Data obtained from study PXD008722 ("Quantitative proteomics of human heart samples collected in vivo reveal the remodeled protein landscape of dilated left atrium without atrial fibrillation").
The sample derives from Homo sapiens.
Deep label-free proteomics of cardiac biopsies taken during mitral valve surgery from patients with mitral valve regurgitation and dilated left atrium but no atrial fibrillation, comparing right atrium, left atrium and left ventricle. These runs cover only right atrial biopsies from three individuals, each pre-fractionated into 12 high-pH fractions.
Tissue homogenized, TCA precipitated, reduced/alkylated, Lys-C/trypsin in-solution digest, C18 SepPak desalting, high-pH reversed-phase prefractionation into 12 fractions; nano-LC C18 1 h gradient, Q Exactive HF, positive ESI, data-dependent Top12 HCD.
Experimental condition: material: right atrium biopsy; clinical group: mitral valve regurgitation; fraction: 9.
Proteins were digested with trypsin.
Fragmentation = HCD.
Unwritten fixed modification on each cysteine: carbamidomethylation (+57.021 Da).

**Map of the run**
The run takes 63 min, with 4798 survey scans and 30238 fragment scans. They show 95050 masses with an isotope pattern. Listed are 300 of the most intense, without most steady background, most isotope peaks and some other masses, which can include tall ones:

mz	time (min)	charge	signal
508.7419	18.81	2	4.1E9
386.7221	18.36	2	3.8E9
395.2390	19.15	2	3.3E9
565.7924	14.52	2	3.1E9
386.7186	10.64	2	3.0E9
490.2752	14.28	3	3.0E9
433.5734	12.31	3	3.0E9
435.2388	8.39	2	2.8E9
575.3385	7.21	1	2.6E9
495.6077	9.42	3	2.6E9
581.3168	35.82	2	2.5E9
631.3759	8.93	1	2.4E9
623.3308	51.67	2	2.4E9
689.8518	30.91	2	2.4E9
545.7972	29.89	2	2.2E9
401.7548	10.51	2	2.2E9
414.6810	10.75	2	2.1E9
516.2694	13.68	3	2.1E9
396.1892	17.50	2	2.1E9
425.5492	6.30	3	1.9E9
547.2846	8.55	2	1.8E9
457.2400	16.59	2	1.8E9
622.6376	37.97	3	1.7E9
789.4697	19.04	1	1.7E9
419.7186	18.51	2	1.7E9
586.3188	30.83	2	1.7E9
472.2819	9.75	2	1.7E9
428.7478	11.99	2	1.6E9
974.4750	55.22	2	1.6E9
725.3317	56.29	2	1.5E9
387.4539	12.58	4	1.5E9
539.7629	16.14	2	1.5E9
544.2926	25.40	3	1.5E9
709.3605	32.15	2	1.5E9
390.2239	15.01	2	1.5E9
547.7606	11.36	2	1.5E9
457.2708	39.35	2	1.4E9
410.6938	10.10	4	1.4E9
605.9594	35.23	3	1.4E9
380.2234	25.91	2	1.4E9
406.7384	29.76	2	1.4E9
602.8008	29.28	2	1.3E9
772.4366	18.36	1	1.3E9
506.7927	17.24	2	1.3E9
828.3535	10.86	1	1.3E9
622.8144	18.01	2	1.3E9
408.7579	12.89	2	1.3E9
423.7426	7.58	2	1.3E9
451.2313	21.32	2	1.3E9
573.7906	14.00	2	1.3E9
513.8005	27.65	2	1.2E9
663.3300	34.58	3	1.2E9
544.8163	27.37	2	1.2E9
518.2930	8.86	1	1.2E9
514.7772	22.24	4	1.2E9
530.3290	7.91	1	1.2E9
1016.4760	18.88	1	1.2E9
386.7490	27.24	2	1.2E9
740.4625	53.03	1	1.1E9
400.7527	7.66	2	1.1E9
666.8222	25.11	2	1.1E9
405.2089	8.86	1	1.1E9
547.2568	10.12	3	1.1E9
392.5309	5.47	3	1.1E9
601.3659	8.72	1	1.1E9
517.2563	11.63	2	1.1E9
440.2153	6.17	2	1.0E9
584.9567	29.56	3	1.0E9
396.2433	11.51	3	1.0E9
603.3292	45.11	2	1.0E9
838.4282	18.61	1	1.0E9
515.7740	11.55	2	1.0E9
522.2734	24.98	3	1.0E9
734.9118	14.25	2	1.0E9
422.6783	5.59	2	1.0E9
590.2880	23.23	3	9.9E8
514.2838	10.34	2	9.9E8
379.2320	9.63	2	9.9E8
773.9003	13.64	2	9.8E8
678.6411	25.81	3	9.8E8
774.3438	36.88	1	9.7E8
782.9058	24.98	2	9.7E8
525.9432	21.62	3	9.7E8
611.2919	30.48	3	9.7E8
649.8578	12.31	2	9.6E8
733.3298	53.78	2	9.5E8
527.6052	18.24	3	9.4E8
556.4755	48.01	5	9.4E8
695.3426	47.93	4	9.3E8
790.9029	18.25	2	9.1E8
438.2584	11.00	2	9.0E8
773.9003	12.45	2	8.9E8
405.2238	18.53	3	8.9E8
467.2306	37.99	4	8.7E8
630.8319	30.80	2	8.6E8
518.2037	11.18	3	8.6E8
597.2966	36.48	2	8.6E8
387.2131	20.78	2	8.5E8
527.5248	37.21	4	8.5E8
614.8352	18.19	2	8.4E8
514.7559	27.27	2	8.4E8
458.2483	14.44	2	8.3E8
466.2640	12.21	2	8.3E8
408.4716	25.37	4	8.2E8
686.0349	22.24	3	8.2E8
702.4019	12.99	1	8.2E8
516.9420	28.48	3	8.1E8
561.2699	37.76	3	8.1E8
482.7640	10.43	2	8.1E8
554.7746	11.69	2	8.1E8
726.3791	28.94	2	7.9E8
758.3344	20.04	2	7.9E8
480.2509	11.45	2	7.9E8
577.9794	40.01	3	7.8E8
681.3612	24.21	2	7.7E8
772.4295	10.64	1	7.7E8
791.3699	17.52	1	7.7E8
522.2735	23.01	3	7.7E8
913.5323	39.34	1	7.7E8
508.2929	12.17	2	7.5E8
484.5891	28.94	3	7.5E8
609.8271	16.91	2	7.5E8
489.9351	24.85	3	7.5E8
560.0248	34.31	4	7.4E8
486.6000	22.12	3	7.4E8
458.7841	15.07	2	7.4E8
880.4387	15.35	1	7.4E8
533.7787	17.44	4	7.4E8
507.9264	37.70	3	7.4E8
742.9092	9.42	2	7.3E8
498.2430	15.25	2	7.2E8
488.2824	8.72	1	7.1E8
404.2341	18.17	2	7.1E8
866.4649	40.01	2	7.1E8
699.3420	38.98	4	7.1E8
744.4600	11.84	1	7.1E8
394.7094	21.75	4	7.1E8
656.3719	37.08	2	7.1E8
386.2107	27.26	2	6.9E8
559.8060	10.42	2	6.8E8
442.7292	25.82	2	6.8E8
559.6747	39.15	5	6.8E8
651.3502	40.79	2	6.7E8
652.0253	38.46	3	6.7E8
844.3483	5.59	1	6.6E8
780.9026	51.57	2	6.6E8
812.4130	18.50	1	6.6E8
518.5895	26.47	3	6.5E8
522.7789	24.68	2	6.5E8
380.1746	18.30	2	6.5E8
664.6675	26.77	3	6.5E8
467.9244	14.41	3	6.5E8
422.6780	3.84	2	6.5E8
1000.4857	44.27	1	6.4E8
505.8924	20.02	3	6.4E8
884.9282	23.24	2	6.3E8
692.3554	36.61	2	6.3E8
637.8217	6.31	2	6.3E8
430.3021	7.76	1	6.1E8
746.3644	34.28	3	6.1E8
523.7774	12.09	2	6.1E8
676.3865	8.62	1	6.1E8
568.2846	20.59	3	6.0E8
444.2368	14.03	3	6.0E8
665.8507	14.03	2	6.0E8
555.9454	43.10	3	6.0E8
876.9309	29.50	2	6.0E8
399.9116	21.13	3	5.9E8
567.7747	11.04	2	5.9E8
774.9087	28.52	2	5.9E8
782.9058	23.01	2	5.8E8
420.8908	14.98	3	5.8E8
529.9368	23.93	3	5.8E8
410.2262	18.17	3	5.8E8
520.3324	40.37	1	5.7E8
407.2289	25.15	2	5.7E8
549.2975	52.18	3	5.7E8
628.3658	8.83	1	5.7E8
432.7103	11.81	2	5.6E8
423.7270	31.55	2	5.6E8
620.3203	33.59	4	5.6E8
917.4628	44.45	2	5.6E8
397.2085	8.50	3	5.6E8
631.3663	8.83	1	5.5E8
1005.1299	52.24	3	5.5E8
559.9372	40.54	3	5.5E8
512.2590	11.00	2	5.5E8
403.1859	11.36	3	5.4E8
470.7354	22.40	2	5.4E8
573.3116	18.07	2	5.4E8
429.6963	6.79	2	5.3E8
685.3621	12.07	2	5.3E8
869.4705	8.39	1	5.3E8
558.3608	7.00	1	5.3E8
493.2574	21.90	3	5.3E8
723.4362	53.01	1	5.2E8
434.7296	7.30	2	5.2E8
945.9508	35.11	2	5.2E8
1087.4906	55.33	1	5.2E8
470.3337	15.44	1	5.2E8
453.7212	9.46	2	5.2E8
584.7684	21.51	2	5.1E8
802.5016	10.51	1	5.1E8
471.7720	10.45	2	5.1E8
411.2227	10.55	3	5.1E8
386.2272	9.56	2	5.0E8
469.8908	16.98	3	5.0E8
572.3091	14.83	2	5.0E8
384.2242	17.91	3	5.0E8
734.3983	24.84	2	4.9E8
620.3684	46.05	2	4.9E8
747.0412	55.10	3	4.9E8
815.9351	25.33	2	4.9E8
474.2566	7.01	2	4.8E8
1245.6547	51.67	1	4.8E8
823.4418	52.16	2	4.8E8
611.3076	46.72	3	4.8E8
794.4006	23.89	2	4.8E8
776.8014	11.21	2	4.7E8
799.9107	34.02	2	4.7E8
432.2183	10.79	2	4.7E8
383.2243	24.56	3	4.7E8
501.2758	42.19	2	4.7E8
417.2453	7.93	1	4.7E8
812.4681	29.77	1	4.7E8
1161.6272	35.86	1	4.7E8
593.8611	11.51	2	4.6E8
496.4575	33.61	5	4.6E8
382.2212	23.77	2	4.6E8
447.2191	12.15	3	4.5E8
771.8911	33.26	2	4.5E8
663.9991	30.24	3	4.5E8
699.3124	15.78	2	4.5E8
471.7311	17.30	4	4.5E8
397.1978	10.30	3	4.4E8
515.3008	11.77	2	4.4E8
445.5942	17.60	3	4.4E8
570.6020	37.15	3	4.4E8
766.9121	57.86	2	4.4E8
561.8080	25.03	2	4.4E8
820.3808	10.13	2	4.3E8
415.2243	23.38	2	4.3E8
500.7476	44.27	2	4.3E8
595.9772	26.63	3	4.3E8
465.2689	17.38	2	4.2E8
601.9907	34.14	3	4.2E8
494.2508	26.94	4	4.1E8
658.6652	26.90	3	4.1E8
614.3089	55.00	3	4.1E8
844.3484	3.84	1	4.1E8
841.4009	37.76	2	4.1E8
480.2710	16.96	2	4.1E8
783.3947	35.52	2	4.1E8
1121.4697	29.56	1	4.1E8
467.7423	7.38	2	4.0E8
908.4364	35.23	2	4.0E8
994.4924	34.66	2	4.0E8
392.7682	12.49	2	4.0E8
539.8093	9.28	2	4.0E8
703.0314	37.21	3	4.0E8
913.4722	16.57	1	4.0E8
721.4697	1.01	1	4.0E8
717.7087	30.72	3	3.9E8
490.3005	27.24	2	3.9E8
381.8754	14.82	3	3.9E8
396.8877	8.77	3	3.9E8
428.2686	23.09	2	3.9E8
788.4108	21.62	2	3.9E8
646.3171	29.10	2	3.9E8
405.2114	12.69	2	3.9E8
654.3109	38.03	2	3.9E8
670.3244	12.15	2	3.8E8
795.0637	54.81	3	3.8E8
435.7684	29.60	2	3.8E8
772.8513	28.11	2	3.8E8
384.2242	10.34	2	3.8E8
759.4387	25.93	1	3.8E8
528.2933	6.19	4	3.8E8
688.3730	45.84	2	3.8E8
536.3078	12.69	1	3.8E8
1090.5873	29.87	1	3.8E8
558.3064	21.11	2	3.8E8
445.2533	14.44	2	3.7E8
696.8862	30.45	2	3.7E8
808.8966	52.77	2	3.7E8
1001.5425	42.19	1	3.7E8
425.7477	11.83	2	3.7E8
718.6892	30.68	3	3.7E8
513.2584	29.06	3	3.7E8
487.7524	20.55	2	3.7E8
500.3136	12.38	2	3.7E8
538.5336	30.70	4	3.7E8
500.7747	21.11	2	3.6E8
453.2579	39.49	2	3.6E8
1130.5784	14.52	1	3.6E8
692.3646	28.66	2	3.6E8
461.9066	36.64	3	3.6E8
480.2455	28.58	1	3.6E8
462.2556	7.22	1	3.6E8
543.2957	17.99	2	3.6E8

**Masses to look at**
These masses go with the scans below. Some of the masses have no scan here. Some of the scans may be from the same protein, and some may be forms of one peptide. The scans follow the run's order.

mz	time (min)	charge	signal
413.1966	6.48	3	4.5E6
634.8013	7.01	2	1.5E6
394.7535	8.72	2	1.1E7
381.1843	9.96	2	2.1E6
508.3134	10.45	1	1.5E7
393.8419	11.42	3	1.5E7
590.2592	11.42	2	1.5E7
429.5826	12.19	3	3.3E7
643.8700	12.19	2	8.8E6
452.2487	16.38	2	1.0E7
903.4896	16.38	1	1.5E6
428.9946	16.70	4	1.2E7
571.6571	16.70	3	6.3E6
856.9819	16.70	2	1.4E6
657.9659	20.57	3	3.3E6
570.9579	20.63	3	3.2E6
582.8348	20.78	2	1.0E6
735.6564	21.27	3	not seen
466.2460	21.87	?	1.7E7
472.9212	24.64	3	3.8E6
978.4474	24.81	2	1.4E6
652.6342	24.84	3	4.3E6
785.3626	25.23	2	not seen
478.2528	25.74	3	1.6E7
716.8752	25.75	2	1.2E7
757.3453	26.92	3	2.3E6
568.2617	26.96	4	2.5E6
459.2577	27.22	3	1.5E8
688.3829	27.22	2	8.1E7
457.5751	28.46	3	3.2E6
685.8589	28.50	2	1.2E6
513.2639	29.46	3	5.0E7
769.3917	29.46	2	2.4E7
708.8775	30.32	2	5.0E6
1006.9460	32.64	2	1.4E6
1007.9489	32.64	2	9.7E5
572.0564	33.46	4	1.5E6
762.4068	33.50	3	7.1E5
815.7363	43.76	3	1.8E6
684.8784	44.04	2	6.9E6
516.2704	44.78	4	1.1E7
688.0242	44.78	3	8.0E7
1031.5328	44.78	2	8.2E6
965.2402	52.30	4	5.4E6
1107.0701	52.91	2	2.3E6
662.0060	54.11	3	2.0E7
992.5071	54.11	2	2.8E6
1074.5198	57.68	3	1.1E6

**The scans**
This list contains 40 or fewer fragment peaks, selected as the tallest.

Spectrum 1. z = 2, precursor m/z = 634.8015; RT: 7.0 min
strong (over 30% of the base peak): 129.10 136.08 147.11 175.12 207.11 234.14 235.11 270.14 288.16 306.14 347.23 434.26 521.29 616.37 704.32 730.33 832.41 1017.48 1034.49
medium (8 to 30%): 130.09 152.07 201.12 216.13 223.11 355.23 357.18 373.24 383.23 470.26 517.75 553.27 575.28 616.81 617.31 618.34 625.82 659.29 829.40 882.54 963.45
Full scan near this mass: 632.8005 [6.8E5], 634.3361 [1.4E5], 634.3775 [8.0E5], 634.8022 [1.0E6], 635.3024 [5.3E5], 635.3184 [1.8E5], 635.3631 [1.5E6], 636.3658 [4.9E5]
Explained peaks:
ion	m/z
y1-H2O	129.10
y1-NH3	130.09
imm. Y	136.08
y1	147.11
a2	207.11
b2	235.11
b3	306.14
y9++	517.75
y10++	553.27
y5	575.28
y6	704.32
y7	832.41
y8	963.45
y9	1034.49
Proposed peptide: YAAMKEGNQEK (confident)

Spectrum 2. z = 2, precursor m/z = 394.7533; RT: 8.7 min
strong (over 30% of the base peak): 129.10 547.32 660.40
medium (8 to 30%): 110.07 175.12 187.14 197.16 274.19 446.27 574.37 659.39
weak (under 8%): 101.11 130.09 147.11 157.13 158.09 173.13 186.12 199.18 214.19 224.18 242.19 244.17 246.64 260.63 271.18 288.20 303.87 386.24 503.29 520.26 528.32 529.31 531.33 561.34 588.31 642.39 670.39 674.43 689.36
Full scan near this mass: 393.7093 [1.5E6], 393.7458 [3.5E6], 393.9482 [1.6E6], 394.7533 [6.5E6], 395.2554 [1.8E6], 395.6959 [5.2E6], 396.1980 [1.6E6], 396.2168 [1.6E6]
Explained peaks:
ion	m/z
a1	101.11
y1-NH3	158.09
y1	175.12
a2	214.19
b2-H2O	224.18
b2	242.19
y2-NH3	271.18
y2	288.20
p-NH3++	386.24
y4	446.27
y5-H2O	529.31
y5	547.32
y6-H2O	642.39
y6	660.40
Proposed peptide: KITSALR (confident)

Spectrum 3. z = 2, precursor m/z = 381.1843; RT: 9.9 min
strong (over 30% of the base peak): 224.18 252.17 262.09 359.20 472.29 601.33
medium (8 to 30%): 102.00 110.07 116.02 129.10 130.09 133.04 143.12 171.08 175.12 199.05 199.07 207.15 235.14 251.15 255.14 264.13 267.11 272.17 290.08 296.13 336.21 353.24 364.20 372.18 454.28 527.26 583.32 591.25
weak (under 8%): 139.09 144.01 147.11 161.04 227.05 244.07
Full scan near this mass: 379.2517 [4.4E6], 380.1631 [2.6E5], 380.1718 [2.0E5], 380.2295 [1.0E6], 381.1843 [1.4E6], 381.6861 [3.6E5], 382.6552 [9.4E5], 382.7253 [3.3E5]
Explained peaks:
ion	m/z
a2	143.12
y1	175.12
y5-CH4SO++	264.13
y5++	296.13
p-H2O++	372.18
y5-CH4SO	527.26
y5	591.25
Proposed peptide: GLPM(+15.99)DGR (probable)

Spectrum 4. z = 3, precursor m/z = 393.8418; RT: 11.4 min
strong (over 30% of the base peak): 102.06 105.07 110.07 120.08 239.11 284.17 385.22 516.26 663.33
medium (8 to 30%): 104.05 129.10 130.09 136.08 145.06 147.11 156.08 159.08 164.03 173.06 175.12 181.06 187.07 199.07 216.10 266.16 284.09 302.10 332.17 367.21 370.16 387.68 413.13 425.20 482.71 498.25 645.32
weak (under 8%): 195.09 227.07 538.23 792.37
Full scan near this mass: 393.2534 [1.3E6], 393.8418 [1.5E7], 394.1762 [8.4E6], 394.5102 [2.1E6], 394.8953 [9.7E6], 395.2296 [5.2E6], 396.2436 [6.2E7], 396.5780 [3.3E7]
Explained peaks:
ion	m/z
imm. E	102.06
imm. M	104.05
imm. H	110.07
imm. F	120.08
y1-H2O	129.10
y1-NH3	130.09
N(+0.98)G-CO internal	145.06
y1	147.11
GE-CO internal	159.08
N(+0.98)G internal	173.06
GE internal	187.07
b2-NH3	199.07
b2	216.10
TH internal	239.11
y2-H2O	266.16
N(+0.98)GE-H2O internal	284.09
y2	284.17
N(+0.98)GE internal	302.10
y5++	332.17
y3-H2O	367.21
MTH internal	370.16
y3	385.22
y6-H2O++	387.68
y7++	425.20
y8++	482.71
y4-H2O	498.25
y4	516.26
y9-NH3++	538.23
y5-H2O	645.32
y5	663.33
y6	792.37
Proposed peptide: SQN(+0.98)GEFMTHK (confident)

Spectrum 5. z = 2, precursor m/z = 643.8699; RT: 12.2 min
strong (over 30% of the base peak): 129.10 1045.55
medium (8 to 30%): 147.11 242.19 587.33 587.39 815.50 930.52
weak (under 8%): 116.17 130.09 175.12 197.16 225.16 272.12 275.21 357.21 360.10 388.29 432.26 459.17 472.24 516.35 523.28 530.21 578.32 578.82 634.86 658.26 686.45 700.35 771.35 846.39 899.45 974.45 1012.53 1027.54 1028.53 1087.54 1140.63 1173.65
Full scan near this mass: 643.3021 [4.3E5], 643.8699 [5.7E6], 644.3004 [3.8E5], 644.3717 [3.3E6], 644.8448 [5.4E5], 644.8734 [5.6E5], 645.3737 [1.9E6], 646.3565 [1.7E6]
Explained peaks:
ion	m/z
y1-H2O	129.10
y1-NH3	130.09
y1	147.11
b2-NH3	225.16
b2	242.19
y2	275.21
b3	357.21
DDE internal	360.10
y3	388.29
DDEV internal	459.17
b4	472.24
y4	516.35
y9++	523.28
y10-H2O++	578.32
y10-NH3++	578.82
y10++	587.33
y5	587.39
p-H2O++	634.86
y6	686.45
b6	700.35
y7	815.50
b8	899.45
y8	930.52
b9	1012.53
y9-H2O	1027.54
y9-NH3	1028.53
y9	1045.55
b10	1140.63
y10	1173.65
Proposed peptide: LKDDEVAQLKK (confident)

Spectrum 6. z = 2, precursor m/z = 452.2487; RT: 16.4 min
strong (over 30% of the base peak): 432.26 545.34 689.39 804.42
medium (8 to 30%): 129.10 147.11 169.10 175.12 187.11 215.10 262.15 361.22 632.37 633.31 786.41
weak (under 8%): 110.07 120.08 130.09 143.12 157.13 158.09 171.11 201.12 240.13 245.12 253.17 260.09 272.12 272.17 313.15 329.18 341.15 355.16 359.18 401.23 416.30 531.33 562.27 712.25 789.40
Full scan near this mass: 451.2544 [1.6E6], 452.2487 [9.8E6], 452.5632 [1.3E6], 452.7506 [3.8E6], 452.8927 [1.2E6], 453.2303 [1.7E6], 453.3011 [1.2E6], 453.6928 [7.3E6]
Explained peaks:
ion	m/z
y1-H2O	129.10
y1-NH3	130.09
y1	147.11
b2-H2O	169.10
b2	187.11
b4-H2O	355.16
y3	416.30
y4	531.33
y7-H2O	786.41
y7	804.42
Proposed peptide: VSEGDLRK (probable)

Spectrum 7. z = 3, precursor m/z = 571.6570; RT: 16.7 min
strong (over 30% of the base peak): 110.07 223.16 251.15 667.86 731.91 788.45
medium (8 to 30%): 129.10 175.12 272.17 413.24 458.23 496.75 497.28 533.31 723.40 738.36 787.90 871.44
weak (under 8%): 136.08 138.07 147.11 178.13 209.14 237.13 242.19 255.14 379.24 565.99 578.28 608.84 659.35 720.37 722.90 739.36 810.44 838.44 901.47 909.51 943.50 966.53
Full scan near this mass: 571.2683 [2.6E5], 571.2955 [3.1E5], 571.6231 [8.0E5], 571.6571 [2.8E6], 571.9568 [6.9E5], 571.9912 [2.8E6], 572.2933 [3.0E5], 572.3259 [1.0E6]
Explained peaks:
ion	m/z
imm. H	110.07
y1	175.12
a2	223.16
LK internal	242.19
b2	251.15
y2-NH3	255.14
y2	272.17
b3	379.24
VAIE internal	413.24
y5	497.28
b11++	608.84
y13-NH3++	659.35
y13++	667.86
y14-H2O++	722.90
y14-NH3++	723.40
y14++	731.91
y15++	788.45
y8	810.44
y9	909.51
Proposed peptide: HLKPGDRVAIEPGAPR (confident)

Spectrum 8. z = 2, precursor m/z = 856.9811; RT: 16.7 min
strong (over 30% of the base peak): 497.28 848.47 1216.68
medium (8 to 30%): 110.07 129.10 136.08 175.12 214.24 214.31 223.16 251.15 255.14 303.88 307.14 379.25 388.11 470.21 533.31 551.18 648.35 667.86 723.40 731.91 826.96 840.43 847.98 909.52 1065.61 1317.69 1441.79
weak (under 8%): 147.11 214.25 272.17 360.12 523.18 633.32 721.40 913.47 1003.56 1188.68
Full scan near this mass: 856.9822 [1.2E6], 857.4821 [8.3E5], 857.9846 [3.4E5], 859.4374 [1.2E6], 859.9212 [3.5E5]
Same neutral mass as scan 7, at another charge and at about the same time. Shared peaks include scan 7's b2, b3, y1, y2, y5, y9, y13++ and y14++.
Explained peaks:
ion	m/z
imm. H	110.07
y1	175.12
a2	223.16
b2	251.15
y2-NH3	255.14
y2	272.17
b3	379.25
y5	497.28
b6	648.35
y13++	667.86
b14++	721.40
y14-NH3++	723.40
y14++	731.91
p-H2O++	847.98
p-NH3++	848.47
y9	909.52
y10	1065.61
a11	1188.68
b11	1216.68
y13-NH3	1317.69
b14	1441.79
Proposed peptide: HLKPGDRVAIEPGAPR (confident)

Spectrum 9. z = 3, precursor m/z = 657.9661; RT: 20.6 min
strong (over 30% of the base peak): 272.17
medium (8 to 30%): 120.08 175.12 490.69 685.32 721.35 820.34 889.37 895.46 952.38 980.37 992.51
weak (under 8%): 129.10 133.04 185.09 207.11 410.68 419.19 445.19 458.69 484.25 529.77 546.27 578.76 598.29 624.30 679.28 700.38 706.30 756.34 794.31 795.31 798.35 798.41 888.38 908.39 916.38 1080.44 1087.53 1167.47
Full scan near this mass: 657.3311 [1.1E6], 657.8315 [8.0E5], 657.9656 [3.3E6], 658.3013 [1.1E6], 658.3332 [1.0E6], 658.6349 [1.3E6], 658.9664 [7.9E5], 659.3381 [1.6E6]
Explained peaks:
ion	m/z
imm. C(cam)	133.04
y1	175.12
y2	272.17
b6++	410.68
y4	484.25
b7++	490.69
b4	546.27
y5	598.29
PLSNPD internal	624.30
b11-NH3++	679.28
y6	685.32
b5	706.30
b6-CH4SO	756.34
y7	798.41
b6	820.34
y8	895.46
b7-CH4SO	916.38
a7	952.38
b7	980.37
y9	992.51
Proposed peptide: IREM(+15.99)CNCPPLSNPDPR (confident)

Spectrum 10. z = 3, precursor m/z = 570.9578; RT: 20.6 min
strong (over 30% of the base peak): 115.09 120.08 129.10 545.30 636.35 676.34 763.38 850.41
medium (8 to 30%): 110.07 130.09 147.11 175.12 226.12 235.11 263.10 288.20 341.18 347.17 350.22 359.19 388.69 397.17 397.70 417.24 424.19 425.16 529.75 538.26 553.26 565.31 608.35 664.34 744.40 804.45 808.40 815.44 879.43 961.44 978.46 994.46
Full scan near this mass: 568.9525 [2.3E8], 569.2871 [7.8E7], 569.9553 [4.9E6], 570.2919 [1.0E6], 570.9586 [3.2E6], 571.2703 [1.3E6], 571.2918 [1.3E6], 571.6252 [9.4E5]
Explained peaks:
ion	m/z
imm. H	110.07
y1	175.12
PQ internal	226.12
y2	288.20
b3	350.22
y3	417.24
HSQA internal	424.19
y9-NH3++	529.75
y9++	538.26
y4	545.30
b5	565.31
a6	608.35
b6	636.35
y5	676.34
y6	763.38
y7	850.41
y8-NH3	961.44
y8	978.46
Proposed peptide: VLHSQAPQSSMQEIR (confident)
Probable co-eluting peptide: FDAGSGM(+15.99)ATIR (2+, m/z 571.27): b2 263.10, y6 664.34, y8 808.40, y9 879.43, y10 994.46

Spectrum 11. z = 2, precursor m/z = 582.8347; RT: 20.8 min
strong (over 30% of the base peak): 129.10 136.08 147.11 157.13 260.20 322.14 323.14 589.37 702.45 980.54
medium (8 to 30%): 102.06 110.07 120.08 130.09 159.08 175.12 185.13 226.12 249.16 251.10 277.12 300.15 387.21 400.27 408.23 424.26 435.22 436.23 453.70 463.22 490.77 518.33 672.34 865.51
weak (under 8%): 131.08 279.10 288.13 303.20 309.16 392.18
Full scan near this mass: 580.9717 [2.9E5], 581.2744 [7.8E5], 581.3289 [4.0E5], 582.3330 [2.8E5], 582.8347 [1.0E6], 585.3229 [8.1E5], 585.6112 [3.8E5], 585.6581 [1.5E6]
Explained peaks:
ion	m/z
y1-H2O	129.10
y1-NH3	130.09
AS-CO internal	131.08
imm. Y	136.08
y1	147.11
a2	157.13
AS internal	159.08
b2	185.13
DY-CO internal	251.10
DY internal	279.10
b3	300.15
y3	303.20
LDY internal	392.18
a4	435.22
b4	463.22
y9++	490.77
y5	518.33
y6	589.37
y7	702.45
y8	865.51
y9	980.54
Proposed peptide: ALDYIASKGVK (confident)

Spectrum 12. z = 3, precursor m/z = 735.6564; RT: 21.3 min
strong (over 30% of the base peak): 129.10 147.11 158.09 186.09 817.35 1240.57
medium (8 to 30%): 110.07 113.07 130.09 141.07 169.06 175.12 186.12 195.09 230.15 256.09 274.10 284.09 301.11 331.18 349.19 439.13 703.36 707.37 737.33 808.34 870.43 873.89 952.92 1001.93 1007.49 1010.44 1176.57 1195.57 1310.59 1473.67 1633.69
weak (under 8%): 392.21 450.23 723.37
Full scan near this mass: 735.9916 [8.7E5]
Explained peaks:
ion	m/z
imm. H	110.07
y1-H2O	129.10
y1-NH3	130.09
y1	147.11
a2	158.09
b2-NH3	169.06
b2	186.09
DGT-H2O internal	256.09
DGT internal	274.10
b3-NH3	284.09
b3	301.11
y2-H2O	331.18
y2	349.19
CYD internal	439.13
y3	450.23
y5	707.37
y11++	737.33
y12-H2O++	808.34
y12++	817.35
y6	870.43
y13++	873.89
y15++	952.92
y16-NH3++	1001.93
y7	1007.49
y16++	1010.44
y9	1195.57
y10	1310.59
y11	1473.67
y12	1633.69
Proposed peptide: NADGTICYDSTHYKETW(+15.99)K (probable)

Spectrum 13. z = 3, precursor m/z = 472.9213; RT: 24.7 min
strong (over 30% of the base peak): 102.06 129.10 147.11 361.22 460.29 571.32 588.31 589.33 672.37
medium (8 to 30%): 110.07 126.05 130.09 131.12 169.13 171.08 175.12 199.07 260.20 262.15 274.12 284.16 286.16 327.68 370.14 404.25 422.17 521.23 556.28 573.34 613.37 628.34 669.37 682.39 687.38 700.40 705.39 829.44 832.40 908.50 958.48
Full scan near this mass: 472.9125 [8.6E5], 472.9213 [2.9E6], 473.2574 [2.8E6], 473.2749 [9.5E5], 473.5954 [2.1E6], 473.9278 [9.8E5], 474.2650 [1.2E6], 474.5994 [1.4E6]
Explained peaks:
ion	m/z
a1	102.06
y1-H2O	129.10
y1-NH3	130.09
y1	147.11
b2-H2O	199.07
y2	260.20
b4-H2O	370.14
y4	404.25
y5-H2O	588.31
y6-H2O	687.38
y6	705.39
Proposed peptide: ESNGPVKVW(+15.99)GSIK (possible)

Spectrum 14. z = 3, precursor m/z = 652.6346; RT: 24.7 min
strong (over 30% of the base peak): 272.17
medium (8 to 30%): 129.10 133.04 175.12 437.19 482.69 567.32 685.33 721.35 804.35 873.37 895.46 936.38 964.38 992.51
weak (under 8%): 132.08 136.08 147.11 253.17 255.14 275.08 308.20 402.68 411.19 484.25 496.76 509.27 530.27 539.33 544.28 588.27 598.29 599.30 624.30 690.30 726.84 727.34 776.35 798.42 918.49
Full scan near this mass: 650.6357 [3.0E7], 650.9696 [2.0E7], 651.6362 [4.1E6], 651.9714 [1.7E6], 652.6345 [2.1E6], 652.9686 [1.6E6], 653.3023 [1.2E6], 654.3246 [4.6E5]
Relative to scan 9, the neutral mass is about 15.99 Da lighter. Recurring here: scan 9's y1, y2, y4, y5, y6, y7, y8 and y9. Shifted by that mass, divided by the ion's charge: that scan's b4 to 530.27, b5 to 690.30, b6 to 804.35, b6++ to 402.68, b7 to 964.38.
Explained peaks:
ion	m/z
imm. C(cam)	133.04
y1	175.12
b2-NH3	253.17
y2-NH3	255.14
y2	272.17
CN internal	275.08
PPL internal	308.20
b6++	402.68
b7++	482.69
y4	484.25
y9++	496.76
PPLSN internal	509.27
b4	530.27
y5	598.29
PLSNPD internal	624.30
y6	685.33
b5	690.30
a6	776.35
y7	798.42
b6	804.35
y8	895.46
a7	936.38
b7	964.38
y9	992.51
Proposed peptide: IREMCNCPPLSNPDPR (confident)

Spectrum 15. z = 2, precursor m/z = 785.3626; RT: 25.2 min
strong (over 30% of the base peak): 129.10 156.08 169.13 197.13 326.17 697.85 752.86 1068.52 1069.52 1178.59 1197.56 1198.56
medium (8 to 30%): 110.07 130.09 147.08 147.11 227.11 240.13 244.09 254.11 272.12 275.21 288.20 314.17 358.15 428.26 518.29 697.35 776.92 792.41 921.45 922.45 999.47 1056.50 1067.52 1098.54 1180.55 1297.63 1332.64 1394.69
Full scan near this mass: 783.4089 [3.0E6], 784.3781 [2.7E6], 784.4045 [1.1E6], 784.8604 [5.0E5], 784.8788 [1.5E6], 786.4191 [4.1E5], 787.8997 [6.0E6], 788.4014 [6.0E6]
Explained peaks:
ion	m/z
y1-H2O	129.10
y1-NH3	130.09
y1	147.11
b3	244.09
p-CH4SO++	752.86
y9	1178.59
Proposed peptide: GEGM(+15.99)PQYRNPFEK selected as M+1 (possible)

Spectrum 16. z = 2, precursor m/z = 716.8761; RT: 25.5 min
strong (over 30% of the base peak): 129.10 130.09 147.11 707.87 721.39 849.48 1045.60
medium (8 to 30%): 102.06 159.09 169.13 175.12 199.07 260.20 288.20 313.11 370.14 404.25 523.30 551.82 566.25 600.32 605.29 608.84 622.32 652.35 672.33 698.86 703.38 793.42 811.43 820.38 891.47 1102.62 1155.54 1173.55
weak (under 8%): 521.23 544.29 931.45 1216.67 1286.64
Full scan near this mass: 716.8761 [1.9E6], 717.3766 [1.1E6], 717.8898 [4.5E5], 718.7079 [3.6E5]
Explained peaks:
ion	m/z
a1	102.06
y1-H2O	129.10
y1-NH3	130.09
y1	147.11
imm. W	159.09
b2-H2O	199.07
y2	260.20
b3-H2O	313.11
b4-H2O	370.14
y4	404.25
y9++	523.30
y10++	551.82
b6-H2O	566.25
y11-NH3++	600.32
y5-NH3	605.29
y11++	608.84
y5	622.32
y12++	652.35
y6-H2O	703.38
p-H2O++	707.87
y6	721.39
b8-H2O	793.42
b8	811.43
y7	849.48
y9	1045.60
y10	1102.62
b11-H2O	1155.54
b11	1173.55
y11	1216.67
b12	1286.64
Proposed peptide: ESNGPVKVW(+31.99)GSIK (probable)

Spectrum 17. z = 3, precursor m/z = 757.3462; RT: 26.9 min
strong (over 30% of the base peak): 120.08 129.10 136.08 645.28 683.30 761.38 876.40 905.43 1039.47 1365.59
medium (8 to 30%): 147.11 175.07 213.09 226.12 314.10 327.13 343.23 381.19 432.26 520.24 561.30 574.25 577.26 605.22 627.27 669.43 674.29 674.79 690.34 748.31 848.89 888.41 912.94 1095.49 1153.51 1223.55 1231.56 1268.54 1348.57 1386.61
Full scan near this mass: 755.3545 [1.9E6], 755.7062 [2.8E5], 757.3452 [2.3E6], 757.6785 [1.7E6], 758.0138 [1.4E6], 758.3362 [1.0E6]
Explained peaks:
ion	m/z
imm. F	120.08
y1-H2O	129.10
imm. Y	136.08
y1	147.11
a2	175.07
PD internal	213.09
b3-H2O	314.10
PDN internal	327.13
y6++	381.19
y3	432.26
y8++	520.24
y4	561.30
b5	574.25
y9++	577.26
PDNYD internal	605.22
b6-H2O	627.27
b6	645.28
y11-H2O++	674.29
y11-NH3++	674.79
y11++	683.30
y5	690.34
y12-NH3++	748.31
y6	761.38
y14++	848.89
y7	876.40
b8-NH3	888.41
b8	905.43
y15++	912.94
y8	1039.47
y9	1153.51
b11	1231.56
y10	1268.54
y11-NH3	1348.57
y11	1365.59
Proposed peptide: DSENKAIFPDNYDAEEREK (confident)

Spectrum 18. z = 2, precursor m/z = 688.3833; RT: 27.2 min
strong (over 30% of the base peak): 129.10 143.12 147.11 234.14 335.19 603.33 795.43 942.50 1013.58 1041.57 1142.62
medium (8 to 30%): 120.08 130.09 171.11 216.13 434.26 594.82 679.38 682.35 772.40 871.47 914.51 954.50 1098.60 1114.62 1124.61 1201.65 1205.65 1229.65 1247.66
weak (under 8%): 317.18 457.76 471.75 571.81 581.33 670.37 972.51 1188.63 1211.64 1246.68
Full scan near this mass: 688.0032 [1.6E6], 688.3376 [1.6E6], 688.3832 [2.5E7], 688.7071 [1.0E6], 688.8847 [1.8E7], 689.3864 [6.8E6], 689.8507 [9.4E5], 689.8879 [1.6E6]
Explained peaks:
ion	m/z
imm. F	120.08
y1-H2O	129.10
y1-NH3	130.09
a2	143.12
y1	147.11
b2	171.11
y2-H2O	216.13
y2	234.14
y3-H2O	317.18
y3	335.19
y4	434.26
b8++	471.75
b10++	571.81
y5	581.33
y10-NH3++	594.82
y10++	603.33
p-H2O++	679.38
b6	682.35
PREELF internal	772.40
b7	795.43
a8	914.51
b8	942.50
a9	1013.58
b9	1041.57
a10	1114.62
b10-H2O	1124.61
b10	1142.62
y10-NH3	1188.63
a11	1201.65
y10	1205.65
b11-H2O	1211.64
b11	1229.65
Proposed peptide: AVPREELFVTSK (confident)

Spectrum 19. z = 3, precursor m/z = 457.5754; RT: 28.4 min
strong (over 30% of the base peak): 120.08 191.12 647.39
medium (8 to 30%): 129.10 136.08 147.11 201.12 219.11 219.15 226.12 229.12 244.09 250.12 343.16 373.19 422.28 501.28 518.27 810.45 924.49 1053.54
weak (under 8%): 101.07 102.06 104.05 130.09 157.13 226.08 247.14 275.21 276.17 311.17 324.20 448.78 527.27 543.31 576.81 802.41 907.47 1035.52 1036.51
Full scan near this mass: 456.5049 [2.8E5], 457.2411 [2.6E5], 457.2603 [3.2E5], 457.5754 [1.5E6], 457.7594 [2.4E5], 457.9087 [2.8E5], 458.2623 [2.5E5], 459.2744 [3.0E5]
Explained peaks:
ion	m/z
imm. Q	101.07
imm. E	102.06
imm. F	120.08
y1-H2O	129.10
y1-NH3	130.09
imm. Y	136.08
y1	147.11
a2	191.12
VE-CO internal	201.12
b2	219.11
FV-CO internal	219.15
EN-H2O internal	226.08
PQ internal	226.12
VE internal	229.12
EN internal	244.09
FV internal	247.14
y2	275.21
FK internal	276.17
y5++	324.20
VEN internal	343.16
PQF internal	373.19
y3	422.28
PQFK internal	501.28
y8-H2O++	518.27
y8++	527.27
y9++	576.81
y5	647.39
y6	810.45
y7-NH3	907.47
y7	924.49
y8-H2O	1035.52
y8-NH3	1036.51
y8	1053.54
Proposed peptide: AFVENYPQFKK (confident)

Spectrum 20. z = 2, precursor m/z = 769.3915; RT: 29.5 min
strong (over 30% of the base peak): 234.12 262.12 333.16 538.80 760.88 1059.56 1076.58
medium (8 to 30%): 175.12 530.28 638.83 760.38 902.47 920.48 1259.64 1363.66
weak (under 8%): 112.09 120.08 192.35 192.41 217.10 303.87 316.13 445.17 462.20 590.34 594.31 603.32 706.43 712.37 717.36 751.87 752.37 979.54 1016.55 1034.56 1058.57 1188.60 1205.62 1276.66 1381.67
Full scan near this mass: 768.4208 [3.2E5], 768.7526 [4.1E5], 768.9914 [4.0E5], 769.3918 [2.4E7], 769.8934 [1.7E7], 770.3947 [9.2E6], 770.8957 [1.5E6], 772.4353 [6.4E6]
Explained peaks:
ion	m/z
imm. R-NH3	112.09
imm. F	120.08
y1	175.12
a2	234.12
b2	262.12
b3-NH3	316.13
b3	333.16
b4-NH3	445.17
b4	462.20
y9-NH3++	530.28
y9++	538.80
y4-NH3	590.34
y10-H2O++	594.31
y10++	603.32
y11++	638.83
y5	706.43
y12++	712.37
p-H2O++	760.38
p-NH3++	760.88
y8	979.54
y9-H2O	1058.57
y9-NH3	1059.56
y9	1076.58
y10-NH3	1188.60
y10	1205.62
y11-NH3	1259.64
y11	1276.66
b12	1363.66
Proposed peptide: NFAEPGSEVYLRR (confident)

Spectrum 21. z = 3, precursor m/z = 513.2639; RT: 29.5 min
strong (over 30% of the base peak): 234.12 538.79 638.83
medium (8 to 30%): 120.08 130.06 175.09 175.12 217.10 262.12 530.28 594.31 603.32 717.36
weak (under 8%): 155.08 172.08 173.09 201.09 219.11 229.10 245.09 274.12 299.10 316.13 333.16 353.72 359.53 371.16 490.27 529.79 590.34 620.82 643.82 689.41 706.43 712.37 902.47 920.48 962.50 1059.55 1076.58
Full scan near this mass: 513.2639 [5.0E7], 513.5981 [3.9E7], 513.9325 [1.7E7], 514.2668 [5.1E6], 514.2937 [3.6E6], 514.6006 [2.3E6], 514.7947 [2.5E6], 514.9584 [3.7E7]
Same neutral mass as scan 20, at another charge and at about the same time. The peaks in common include scan 20's b3, y1, y5, y9, y9++, y10++, y11++ and y12++.
Explained peaks:
ion	m/z
imm. F	120.08
PG internal	155.08
AE-CO internal	173.09
y1	175.12
AE internal	201.09
FA internal	219.11
a2	234.12
b2-NH3	245.09
b2	262.12
b3-NH3	316.13
b3	333.16
y5++	353.72
EPGS internal	371.16
y8++	490.27
y9-H2O++	529.79
y9-NH3++	530.28
y9++	538.79
y4-NH3	590.34
y10-H2O++	594.31
y10++	603.32
y11++	638.83
y5-NH3	689.41
y5	706.43
y12++	712.37
y8-NH3	962.50
y9-NH3	1059.55
y9	1076.58
Proposed peptide: NFAEPGSEVYLRR (confident)

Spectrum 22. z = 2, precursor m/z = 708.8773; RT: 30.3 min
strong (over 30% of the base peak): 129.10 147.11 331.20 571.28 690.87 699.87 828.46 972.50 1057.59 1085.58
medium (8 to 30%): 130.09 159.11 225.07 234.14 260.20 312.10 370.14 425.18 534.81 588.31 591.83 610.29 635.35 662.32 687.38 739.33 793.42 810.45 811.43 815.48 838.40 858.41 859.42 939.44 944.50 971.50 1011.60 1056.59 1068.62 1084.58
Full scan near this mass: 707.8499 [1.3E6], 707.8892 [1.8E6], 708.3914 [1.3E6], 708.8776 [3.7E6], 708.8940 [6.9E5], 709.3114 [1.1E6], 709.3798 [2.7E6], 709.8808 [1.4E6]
Explained peaks:
ion	m/z
y1-H2O	129.10
y1-NH3	130.09
y1	147.11
y2	260.20
b4-H2O	370.14
y10-H2O++	534.81
y5-H2O	588.31
y11-H2O++	591.83
y12-H2O++	635.35
y6-H2O	687.38
p-H2O++	699.87
b8-H2O	793.42
b8	811.43
y7-H2O	815.48
y9-H2O	1011.60
y10-H2O	1068.62
Proposed peptide: ESNGPVKVW(+15.99)GSIK (possible)

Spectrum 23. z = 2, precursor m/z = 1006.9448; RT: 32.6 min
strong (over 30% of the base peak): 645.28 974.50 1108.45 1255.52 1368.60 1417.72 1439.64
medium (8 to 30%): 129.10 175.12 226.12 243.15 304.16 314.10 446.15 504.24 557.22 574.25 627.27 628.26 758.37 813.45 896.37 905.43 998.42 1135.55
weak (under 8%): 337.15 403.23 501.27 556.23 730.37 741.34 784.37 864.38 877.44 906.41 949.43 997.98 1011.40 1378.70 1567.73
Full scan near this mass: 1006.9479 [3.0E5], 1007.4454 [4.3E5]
Relative to scan 17, this peptide measures about 257.14 Da lighter. Shared peaks include that scan's b5, b6 and b8. Shifted by that mass: that scan's y3 to 175.12 (y1 here), y4 to 304.16 (y2 here), y6 to 504.24 (y4 here), y9 to 896.37 (y7 here), y10 to 1011.40 (y8 here).
Explained peaks:
ion	m/z
y1	175.12
NK internal	243.15
y2	304.16
b3-H2O	314.10
b4	446.15
y4	504.24
b5-H2O	556.23
b5-NH3	557.22
b5	574.25
b6-H2O	627.27
b6	645.28
a7	730.37
b7-NH3	741.34
b7	758.37
y13++	784.37
a8	877.44
y7	896.37
b8	905.43
y16++	949.43
p-NH3++	998.42
y8	1011.40
y9	1108.45
y10	1255.52
y11	1368.60
y12	1439.64
y13	1567.73
Proposed peptide: DSENKAIFPDNYDAEER (confident)

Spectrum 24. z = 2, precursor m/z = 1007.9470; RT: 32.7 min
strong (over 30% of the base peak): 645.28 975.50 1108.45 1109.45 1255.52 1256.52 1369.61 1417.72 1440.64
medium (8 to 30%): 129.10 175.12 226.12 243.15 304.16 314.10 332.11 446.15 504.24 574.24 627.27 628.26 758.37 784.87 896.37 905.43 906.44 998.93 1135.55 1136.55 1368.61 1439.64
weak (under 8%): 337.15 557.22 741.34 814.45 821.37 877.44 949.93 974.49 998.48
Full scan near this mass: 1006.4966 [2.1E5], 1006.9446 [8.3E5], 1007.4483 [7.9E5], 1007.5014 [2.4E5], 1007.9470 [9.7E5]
Explained peaks:
ion	m/z
y1	175.12
NK internal	243.15
y2	304.16
b3-H2O	314.10
b3	332.11
b4	446.15
y4	504.24
b5-NH3	557.22
b5	574.24
b6-H2O	627.27
y10++	628.26
b6	645.28
b7-NH3	741.34
b7	758.37
a8	877.44
y7	896.37
b8	905.43
b8 13C	906.44
y9	1108.45
y9 13C	1109.45
y10	1255.52
y10 13C	1256.52
y11	1368.61
y11 13C	1369.61
y12	1439.64
y12 13C	1440.64
Proposed peptide: DSENKAIFPDNYDAEER selected as M+2 (confident)

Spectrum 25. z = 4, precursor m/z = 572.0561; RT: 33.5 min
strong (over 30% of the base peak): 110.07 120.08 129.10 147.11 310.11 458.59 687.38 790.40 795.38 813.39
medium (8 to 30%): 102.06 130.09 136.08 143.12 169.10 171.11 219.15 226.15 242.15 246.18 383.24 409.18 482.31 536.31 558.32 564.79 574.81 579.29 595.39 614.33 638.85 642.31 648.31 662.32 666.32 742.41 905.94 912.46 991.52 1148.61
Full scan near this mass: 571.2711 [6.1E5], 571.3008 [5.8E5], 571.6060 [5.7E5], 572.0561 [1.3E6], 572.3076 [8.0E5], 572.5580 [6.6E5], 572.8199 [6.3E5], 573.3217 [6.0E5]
Explained peaks:
ion	m/z
imm. E	102.06
imm. H	110.07
imm. F	120.08
y1-H2O	129.10
y1-NH3	130.09
GI-CO internal	143.12
y1	147.11
GI internal	171.11
PK internal	226.15
y2	246.18
b3	310.11
y3	383.24
b4	409.18
y12+++	458.59
y4	482.31
y10++	574.81
b6	579.29
y5	595.39
y11++	638.85
PKETGE internal	642.31
b7-H2O	648.31
b7	666.32
y12++	687.38
b8-H2O	795.38
b8	813.39
b9	912.46
y10	1148.61
Proposed peptide: N(+0.98)GHVGISFVPKETGEHLVHVK (confident)

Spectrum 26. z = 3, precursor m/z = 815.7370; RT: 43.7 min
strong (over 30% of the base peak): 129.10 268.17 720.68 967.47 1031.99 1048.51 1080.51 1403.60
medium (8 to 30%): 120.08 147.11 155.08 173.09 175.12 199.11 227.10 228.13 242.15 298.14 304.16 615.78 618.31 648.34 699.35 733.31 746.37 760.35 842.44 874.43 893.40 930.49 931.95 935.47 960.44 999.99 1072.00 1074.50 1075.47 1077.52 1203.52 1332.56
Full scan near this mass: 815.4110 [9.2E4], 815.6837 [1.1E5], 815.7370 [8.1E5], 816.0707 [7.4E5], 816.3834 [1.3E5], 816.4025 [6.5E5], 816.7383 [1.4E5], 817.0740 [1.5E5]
Explained peaks:
ion	m/z
y1-H2O	129.10
y1	147.11
b2-H2O	155.08
b2	173.09
PE-CO internal	199.11
PE internal	227.10
IQ internal	242.15
b3-H2O	268.17
PEA internal	298.14
y5	618.31
y19+++	720.68
y6	746.37
y15-CH4SO++	842.44
y15++	874.43
y8	930.49
y16++	931.95
y17-CH4SO++	935.47
y17++	967.47
y18-CH4SO++	999.99
y18++	1031.99
y19-CH4SO++	1048.51
y19-NH3++	1072.00
y9	1077.52
y19++	1080.51
Proposed peptide: ATLPEADGERQSIM(+15.99)AIQNEVEK (confident)

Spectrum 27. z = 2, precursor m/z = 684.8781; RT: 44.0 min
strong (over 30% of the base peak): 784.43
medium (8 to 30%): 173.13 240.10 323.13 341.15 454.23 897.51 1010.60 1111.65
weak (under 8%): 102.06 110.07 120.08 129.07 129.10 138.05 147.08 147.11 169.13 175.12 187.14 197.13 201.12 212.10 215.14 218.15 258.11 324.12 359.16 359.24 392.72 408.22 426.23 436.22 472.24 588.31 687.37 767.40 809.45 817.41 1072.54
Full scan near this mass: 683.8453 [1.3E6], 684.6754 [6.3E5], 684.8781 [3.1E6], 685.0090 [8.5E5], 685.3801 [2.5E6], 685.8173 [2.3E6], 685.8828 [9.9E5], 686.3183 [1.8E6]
Explained peaks:
ion	m/z
a1	102.06
PV-CO internal	169.13
y1	175.12
TL-CO internal	187.14
PV internal	197.13
TL internal	215.14
b2-H2O	240.10
b2	258.11
b3-H2O	341.15
b3	359.16
y3	359.24
y7++	392.72
b4-H2O	454.23
b4	472.24
y5	588.31
y6	687.37
y7-NH3	767.40
y7	784.43
y8	897.51
y9	1010.60
y10	1111.65
Proposed peptide: EQTLLPVNDALR (confident)

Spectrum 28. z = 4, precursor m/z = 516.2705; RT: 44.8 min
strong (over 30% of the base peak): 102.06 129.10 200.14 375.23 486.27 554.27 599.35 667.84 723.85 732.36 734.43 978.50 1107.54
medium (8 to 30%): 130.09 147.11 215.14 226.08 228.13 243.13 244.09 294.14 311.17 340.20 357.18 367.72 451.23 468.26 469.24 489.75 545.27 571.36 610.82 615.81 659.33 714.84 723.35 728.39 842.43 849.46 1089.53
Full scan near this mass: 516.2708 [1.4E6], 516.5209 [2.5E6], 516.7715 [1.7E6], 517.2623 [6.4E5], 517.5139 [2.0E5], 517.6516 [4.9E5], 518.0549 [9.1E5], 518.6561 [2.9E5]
Explained peaks:
ion	m/z
imm. E	102.06
y1-H2O	129.10
y1-NH3	130.09
y1	147.11
b2	200.14
IE-CO internal	215.14
EN-H2O internal	226.08
NI internal	228.13
IE internal	243.13
EN internal	244.09
b4-H2O	340.20
IEN internal	357.18
y6++	367.72
b5-H2O	468.26
b5-NH3	469.24
b5	486.27
y8++	489.75
y9-H2O++	545.27
y9++	554.27
a6	571.36
b6	599.35
y10++	610.82
y11-NH3++	659.33
y11++	667.84
y12-H2O++	723.35
y12-NH3++	723.85
b7	728.39
y12++	732.36
y6	734.43
b8	842.43
y7	849.46
y8	978.50
y9-H2O	1089.53
y9	1107.54
Proposed peptide: KAGTQIENIEEDFRNGLK (confident)

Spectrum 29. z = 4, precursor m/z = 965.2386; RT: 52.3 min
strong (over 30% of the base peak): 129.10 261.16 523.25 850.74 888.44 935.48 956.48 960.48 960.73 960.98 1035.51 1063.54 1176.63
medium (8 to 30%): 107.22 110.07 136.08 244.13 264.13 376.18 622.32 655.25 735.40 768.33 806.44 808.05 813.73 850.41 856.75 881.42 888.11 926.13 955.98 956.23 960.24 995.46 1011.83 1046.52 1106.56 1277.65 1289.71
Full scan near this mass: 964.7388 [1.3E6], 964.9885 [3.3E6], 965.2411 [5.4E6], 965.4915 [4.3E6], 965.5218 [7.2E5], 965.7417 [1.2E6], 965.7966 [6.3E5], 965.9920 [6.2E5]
Explained peaks:
ion	m/z
imm. H	110.07
y1-H2O	129.10
imm. Y	136.08
y2-NH3	244.13
y2	261.16
a2	264.13
y3	376.18
y4	523.25
y5	622.32
b5-NH3	655.25
y6	735.40
b6-NH3	768.33
y7	806.44
b20+++	813.73
b7-NH3	881.42
y8	935.48
p-H2O++++	960.24
p-NH3++++	960.48
p-NH3++++ 13C	960.73
p-NH3++++ 13C2	960.98
b8-NH3	995.46
y9-NH3	1046.52
y9	1063.54
y19++	1106.56
y10	1176.63
y11	1289.71
Proposed peptide: QYEHNIINYKNNIDKLEGDHQLIQEALVFDNK selected as M+2 (possible); or QYEHNIINYKN(+0.98)NIDKLEGDHQLIQEALVFDNK selected as M+1 (unlikely); or QYEHNIINYKNN(+0.98)IDKLEGDHQLIQEALVFDNK selected as M+1 (unlikely)

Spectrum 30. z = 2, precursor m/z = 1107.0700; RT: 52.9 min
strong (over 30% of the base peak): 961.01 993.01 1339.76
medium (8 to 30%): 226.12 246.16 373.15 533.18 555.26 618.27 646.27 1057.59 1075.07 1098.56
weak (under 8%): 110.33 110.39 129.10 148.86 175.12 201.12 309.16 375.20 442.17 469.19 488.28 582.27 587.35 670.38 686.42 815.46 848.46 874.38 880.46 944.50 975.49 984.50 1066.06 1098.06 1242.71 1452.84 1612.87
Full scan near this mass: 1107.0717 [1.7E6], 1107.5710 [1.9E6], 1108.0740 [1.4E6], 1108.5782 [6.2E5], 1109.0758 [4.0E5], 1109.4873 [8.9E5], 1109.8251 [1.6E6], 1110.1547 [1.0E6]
Explained peaks:
ion	m/z
y1	175.12
a2	201.12
PQ internal	226.12
y2	246.16
PQM(+15.99) internal	373.15
y3	375.20
y4	488.28
PQM(+15.99)C internal	533.18
y5	587.35
PQM(+15.99)CI internal	646.27
y12++	670.38
y6	686.42
y7	815.46
y15-CH4SO++	848.46
b7	874.38
y15++	880.46
y8	944.50
y17-CH4SO++	961.01
b17-H2O++	975.49
y17++	993.01
y9	1057.59
p-CH4SO++	1075.07
p-H2O++	1098.06
p-NH3++	1098.56
y11	1242.71
y12	1339.76
y13	1452.84
y14	1612.87
Proposed peptide: EVPQM(+15.99)CIPGKIEEVVLEAR (confident)

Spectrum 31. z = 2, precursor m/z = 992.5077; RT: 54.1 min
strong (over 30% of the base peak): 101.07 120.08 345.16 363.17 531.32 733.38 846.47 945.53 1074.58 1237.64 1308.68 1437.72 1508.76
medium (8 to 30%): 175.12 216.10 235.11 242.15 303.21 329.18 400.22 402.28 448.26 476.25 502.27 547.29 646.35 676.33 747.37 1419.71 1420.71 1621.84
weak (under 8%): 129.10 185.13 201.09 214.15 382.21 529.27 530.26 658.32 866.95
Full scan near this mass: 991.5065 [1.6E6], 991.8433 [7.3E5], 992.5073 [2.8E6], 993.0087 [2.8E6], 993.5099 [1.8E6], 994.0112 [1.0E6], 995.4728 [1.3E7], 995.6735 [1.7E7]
Explained peaks:
ion	m/z
imm. Q	101.07
imm. F	120.08
y1	175.12
LA internal	185.13
AE internal	201.09
QL-CO internal	214.15
SQ internal	216.10
b2	235.11
QL internal	242.15
y2	303.21
SQL internal	329.18
b3-H2O	345.16
b3	363.17
SQLA internal	400.22
y3	402.28
a4	448.26
b4	476.25
b5-NH3	530.26
y4	531.32
b5	547.29
y5	646.35
b6-H2O	658.32
b6	676.33
y6	733.38
b7	747.37
y7	846.47
y15-NH3++	866.95
y8	945.53
y9	1074.58
y10	1237.64
y11	1308.68
y12-H2O	1419.71
y12-H2O 13C	1420.71
y12	1437.72
y13	1508.76
y14	1621.84
Proposed peptide: FSQLAEAYEVLSDEVKR (confident)

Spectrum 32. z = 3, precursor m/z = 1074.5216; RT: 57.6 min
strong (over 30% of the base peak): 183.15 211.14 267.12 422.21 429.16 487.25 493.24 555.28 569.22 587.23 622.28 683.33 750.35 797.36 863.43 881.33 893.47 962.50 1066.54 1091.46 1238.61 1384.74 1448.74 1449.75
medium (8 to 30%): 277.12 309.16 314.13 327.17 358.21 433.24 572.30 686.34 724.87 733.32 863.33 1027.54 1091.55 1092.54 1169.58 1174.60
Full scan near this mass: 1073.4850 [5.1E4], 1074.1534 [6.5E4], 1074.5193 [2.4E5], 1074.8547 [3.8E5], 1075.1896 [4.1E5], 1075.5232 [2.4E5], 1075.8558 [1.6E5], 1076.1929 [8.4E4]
Explained peaks:
ion	m/z
PL-CO internal	183.15
PL internal	211.14
a2	267.12
FE internal	277.12
PTD internal	314.13
PAGT internal	327.17
y3-CH4SO	358.21
y3	422.21
PTDD internal	429.16
PLFE internal	487.25
y4	493.24
PAGTLD internal	555.28
PTDDSA internal	587.23
y5	622.28
y6-CH4SO	686.34
y12++	724.87
y6-NH3	733.32
y6	750.35
b8-H2O	863.33
y7	863.43
b8	881.33
y8	962.50
y9-CH4SO	1027.54
b10	1091.46
y10-CH4SO	1174.60
y10	1238.61
y12-CH4SO	1384.74
y12	1448.74
y12 13C	1449.75
Proposed peptide: MYPTDDSAPLPAGTLDQPLFEVIQEAM(+15.99)QK (probable)

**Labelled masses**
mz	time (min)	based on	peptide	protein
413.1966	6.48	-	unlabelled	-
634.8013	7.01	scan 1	YAAMKEGNQEK	MMAB
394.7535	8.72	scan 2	KITSALR	SRP54
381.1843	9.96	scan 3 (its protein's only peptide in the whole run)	GLPM(+15.99)DGR	CSTF2T (rests on one peptide)
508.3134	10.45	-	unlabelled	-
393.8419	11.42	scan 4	SQN(+0.98)GEFMTHK	CALD1
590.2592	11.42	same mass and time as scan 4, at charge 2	SQN(+0.98)GEFMTHK	CALD1
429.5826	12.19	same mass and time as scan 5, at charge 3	LKDDEVAQLKK	LDHB
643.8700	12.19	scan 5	LKDDEVAQLKK	LDHB
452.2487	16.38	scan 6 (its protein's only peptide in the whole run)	VSEGDLRK	RFC4 (rests on one peptide)
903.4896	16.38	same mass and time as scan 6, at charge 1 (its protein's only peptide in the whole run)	VSEGDLRK	RFC4 (rests on one peptide)
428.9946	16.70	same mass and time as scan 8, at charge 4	HLKPGDRVAIEPGAPR	SORD
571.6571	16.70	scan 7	HLKPGDRVAIEPGAPR	SORD
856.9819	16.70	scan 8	HLKPGDRVAIEPGAPR	SORD
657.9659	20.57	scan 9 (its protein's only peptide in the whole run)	IREM(+15.99)CNCPPLSNPDPR	OMA1 (rests on one peptide)
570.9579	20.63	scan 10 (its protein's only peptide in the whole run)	VLHSQAPQSSMQEIR	ADCK1 (rests on one peptide)
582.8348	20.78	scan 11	ALDYIASKGVK	ACTN2
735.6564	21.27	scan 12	NADGTICYDSTHYKETW(+15.99)K	AKR1A1
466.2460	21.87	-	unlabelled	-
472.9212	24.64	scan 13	ESNGPVKVW(+15.99)GSIK (only a guess)	SOD1, if the peptide is right
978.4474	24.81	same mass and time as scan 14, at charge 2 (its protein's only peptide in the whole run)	IREMCNCPPLSNPDPR	OMA1 (rests on one peptide)
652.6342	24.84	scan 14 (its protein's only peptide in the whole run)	IREMCNCPPLSNPDPR	OMA1 (rests on one peptide)
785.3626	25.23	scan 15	GEGM(+15.99)PQYRNPFEK selected as M+1 (uncertain)	DNAJA2, if the peptide is right
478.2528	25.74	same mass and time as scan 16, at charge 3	ESNGPVKVW(+31.99)GSIK	SOD1
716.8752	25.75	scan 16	ESNGPVKVW(+31.99)GSIK	SOD1
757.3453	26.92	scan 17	DSENKAIFPDNYDAEEREK	ADPRHL1
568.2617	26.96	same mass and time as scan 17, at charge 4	DSENKAIFPDNYDAEEREK	ADPRHL1
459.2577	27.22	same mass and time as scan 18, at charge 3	AVPREELFVTSK	AKR1A1
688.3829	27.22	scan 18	AVPREELFVTSK	AKR1A1
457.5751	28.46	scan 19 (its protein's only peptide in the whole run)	AFVENYPQFKK	VPS45 (rests on one peptide)
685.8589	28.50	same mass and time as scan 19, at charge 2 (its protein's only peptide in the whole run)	AFVENYPQFKK	VPS45 (rests on one peptide)
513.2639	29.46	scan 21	NFAEPGSEVYLRR	AGL
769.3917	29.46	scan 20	NFAEPGSEVYLRR	AGL
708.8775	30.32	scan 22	ESNGPVKVW(+15.99)GSIK (only a guess)	SOD1, if the peptide is right
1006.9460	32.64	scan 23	DSENKAIFPDNYDAEER	ADPRHL1
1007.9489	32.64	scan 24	DSENKAIFPDNYDAEER selected as M+2	ADPRHL1
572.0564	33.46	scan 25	N(+0.98)GHVGISFVPKETGEHLVHVK	FLNA
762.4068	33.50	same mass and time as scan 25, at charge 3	N(+0.98)GHVGISFVPKETGEHLVHVK	FLNA
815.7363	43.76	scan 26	ATLPEADGERQSIM(+15.99)AIQNEVEK	ACTN2
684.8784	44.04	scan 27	EQTLLPVNDALR	MTMR6
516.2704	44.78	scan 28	KAGTQIENIEEDFRNGLK	ACTN2 (or a close relative)
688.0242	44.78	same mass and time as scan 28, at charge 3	KAGTQIENIEEDFRNGLK	ACTN2 (or a close relative)
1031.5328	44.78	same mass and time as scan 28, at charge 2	KAGTQIENIEEDFRNGLK	ACTN2 (or a close relative)
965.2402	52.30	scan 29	QYEHNIINYKNNIDKLEGDHQLIQEALVFDNK selected as M+2 (uncertain)	ACTN2
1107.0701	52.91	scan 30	EVPQM(+15.99)CIPGKIEEVVLEAR	AGL
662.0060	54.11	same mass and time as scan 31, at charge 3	FSQLAEAYEVLSDEVKR	DNAJA3
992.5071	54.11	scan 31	FSQLAEAYEVLSDEVKR	DNAJA3
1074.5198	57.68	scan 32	MYPTDDSAPLPAGTLDQPLFEVIQEAM(+15.99)QK	AGL

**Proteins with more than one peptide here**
- Scans 11, 26, 28 and 29: 4 peptides of Alpha-actinin-2 (ACTN2, P35609). These scans cover residues 54-71, 103-113, 563-584 and 680-711 of its 894 residues. 1 of the peptides could also come from a close relative.
- Scans 12 and 18: 2 peptides of Aldo-keto reductase family 1 member A1 (AKR1A1, P14550). These scans cover residues 69-80 and 128-145 of its 325 residues.
- Scans 17, 23 and 24: 2 peptides of Inactive ADP-ribosyltransferase ARH2 (ADPRHL1, Q8NDY3). These scans cover residues 240-258 of its 354 residues.
- Scans 20, 21, 30 and 32: 3 peptides of Glycogen debranching enzyme (AGL, P35573). These scans cover residues 470-482, 762-780 and 1182-1210 of its 1532 residues.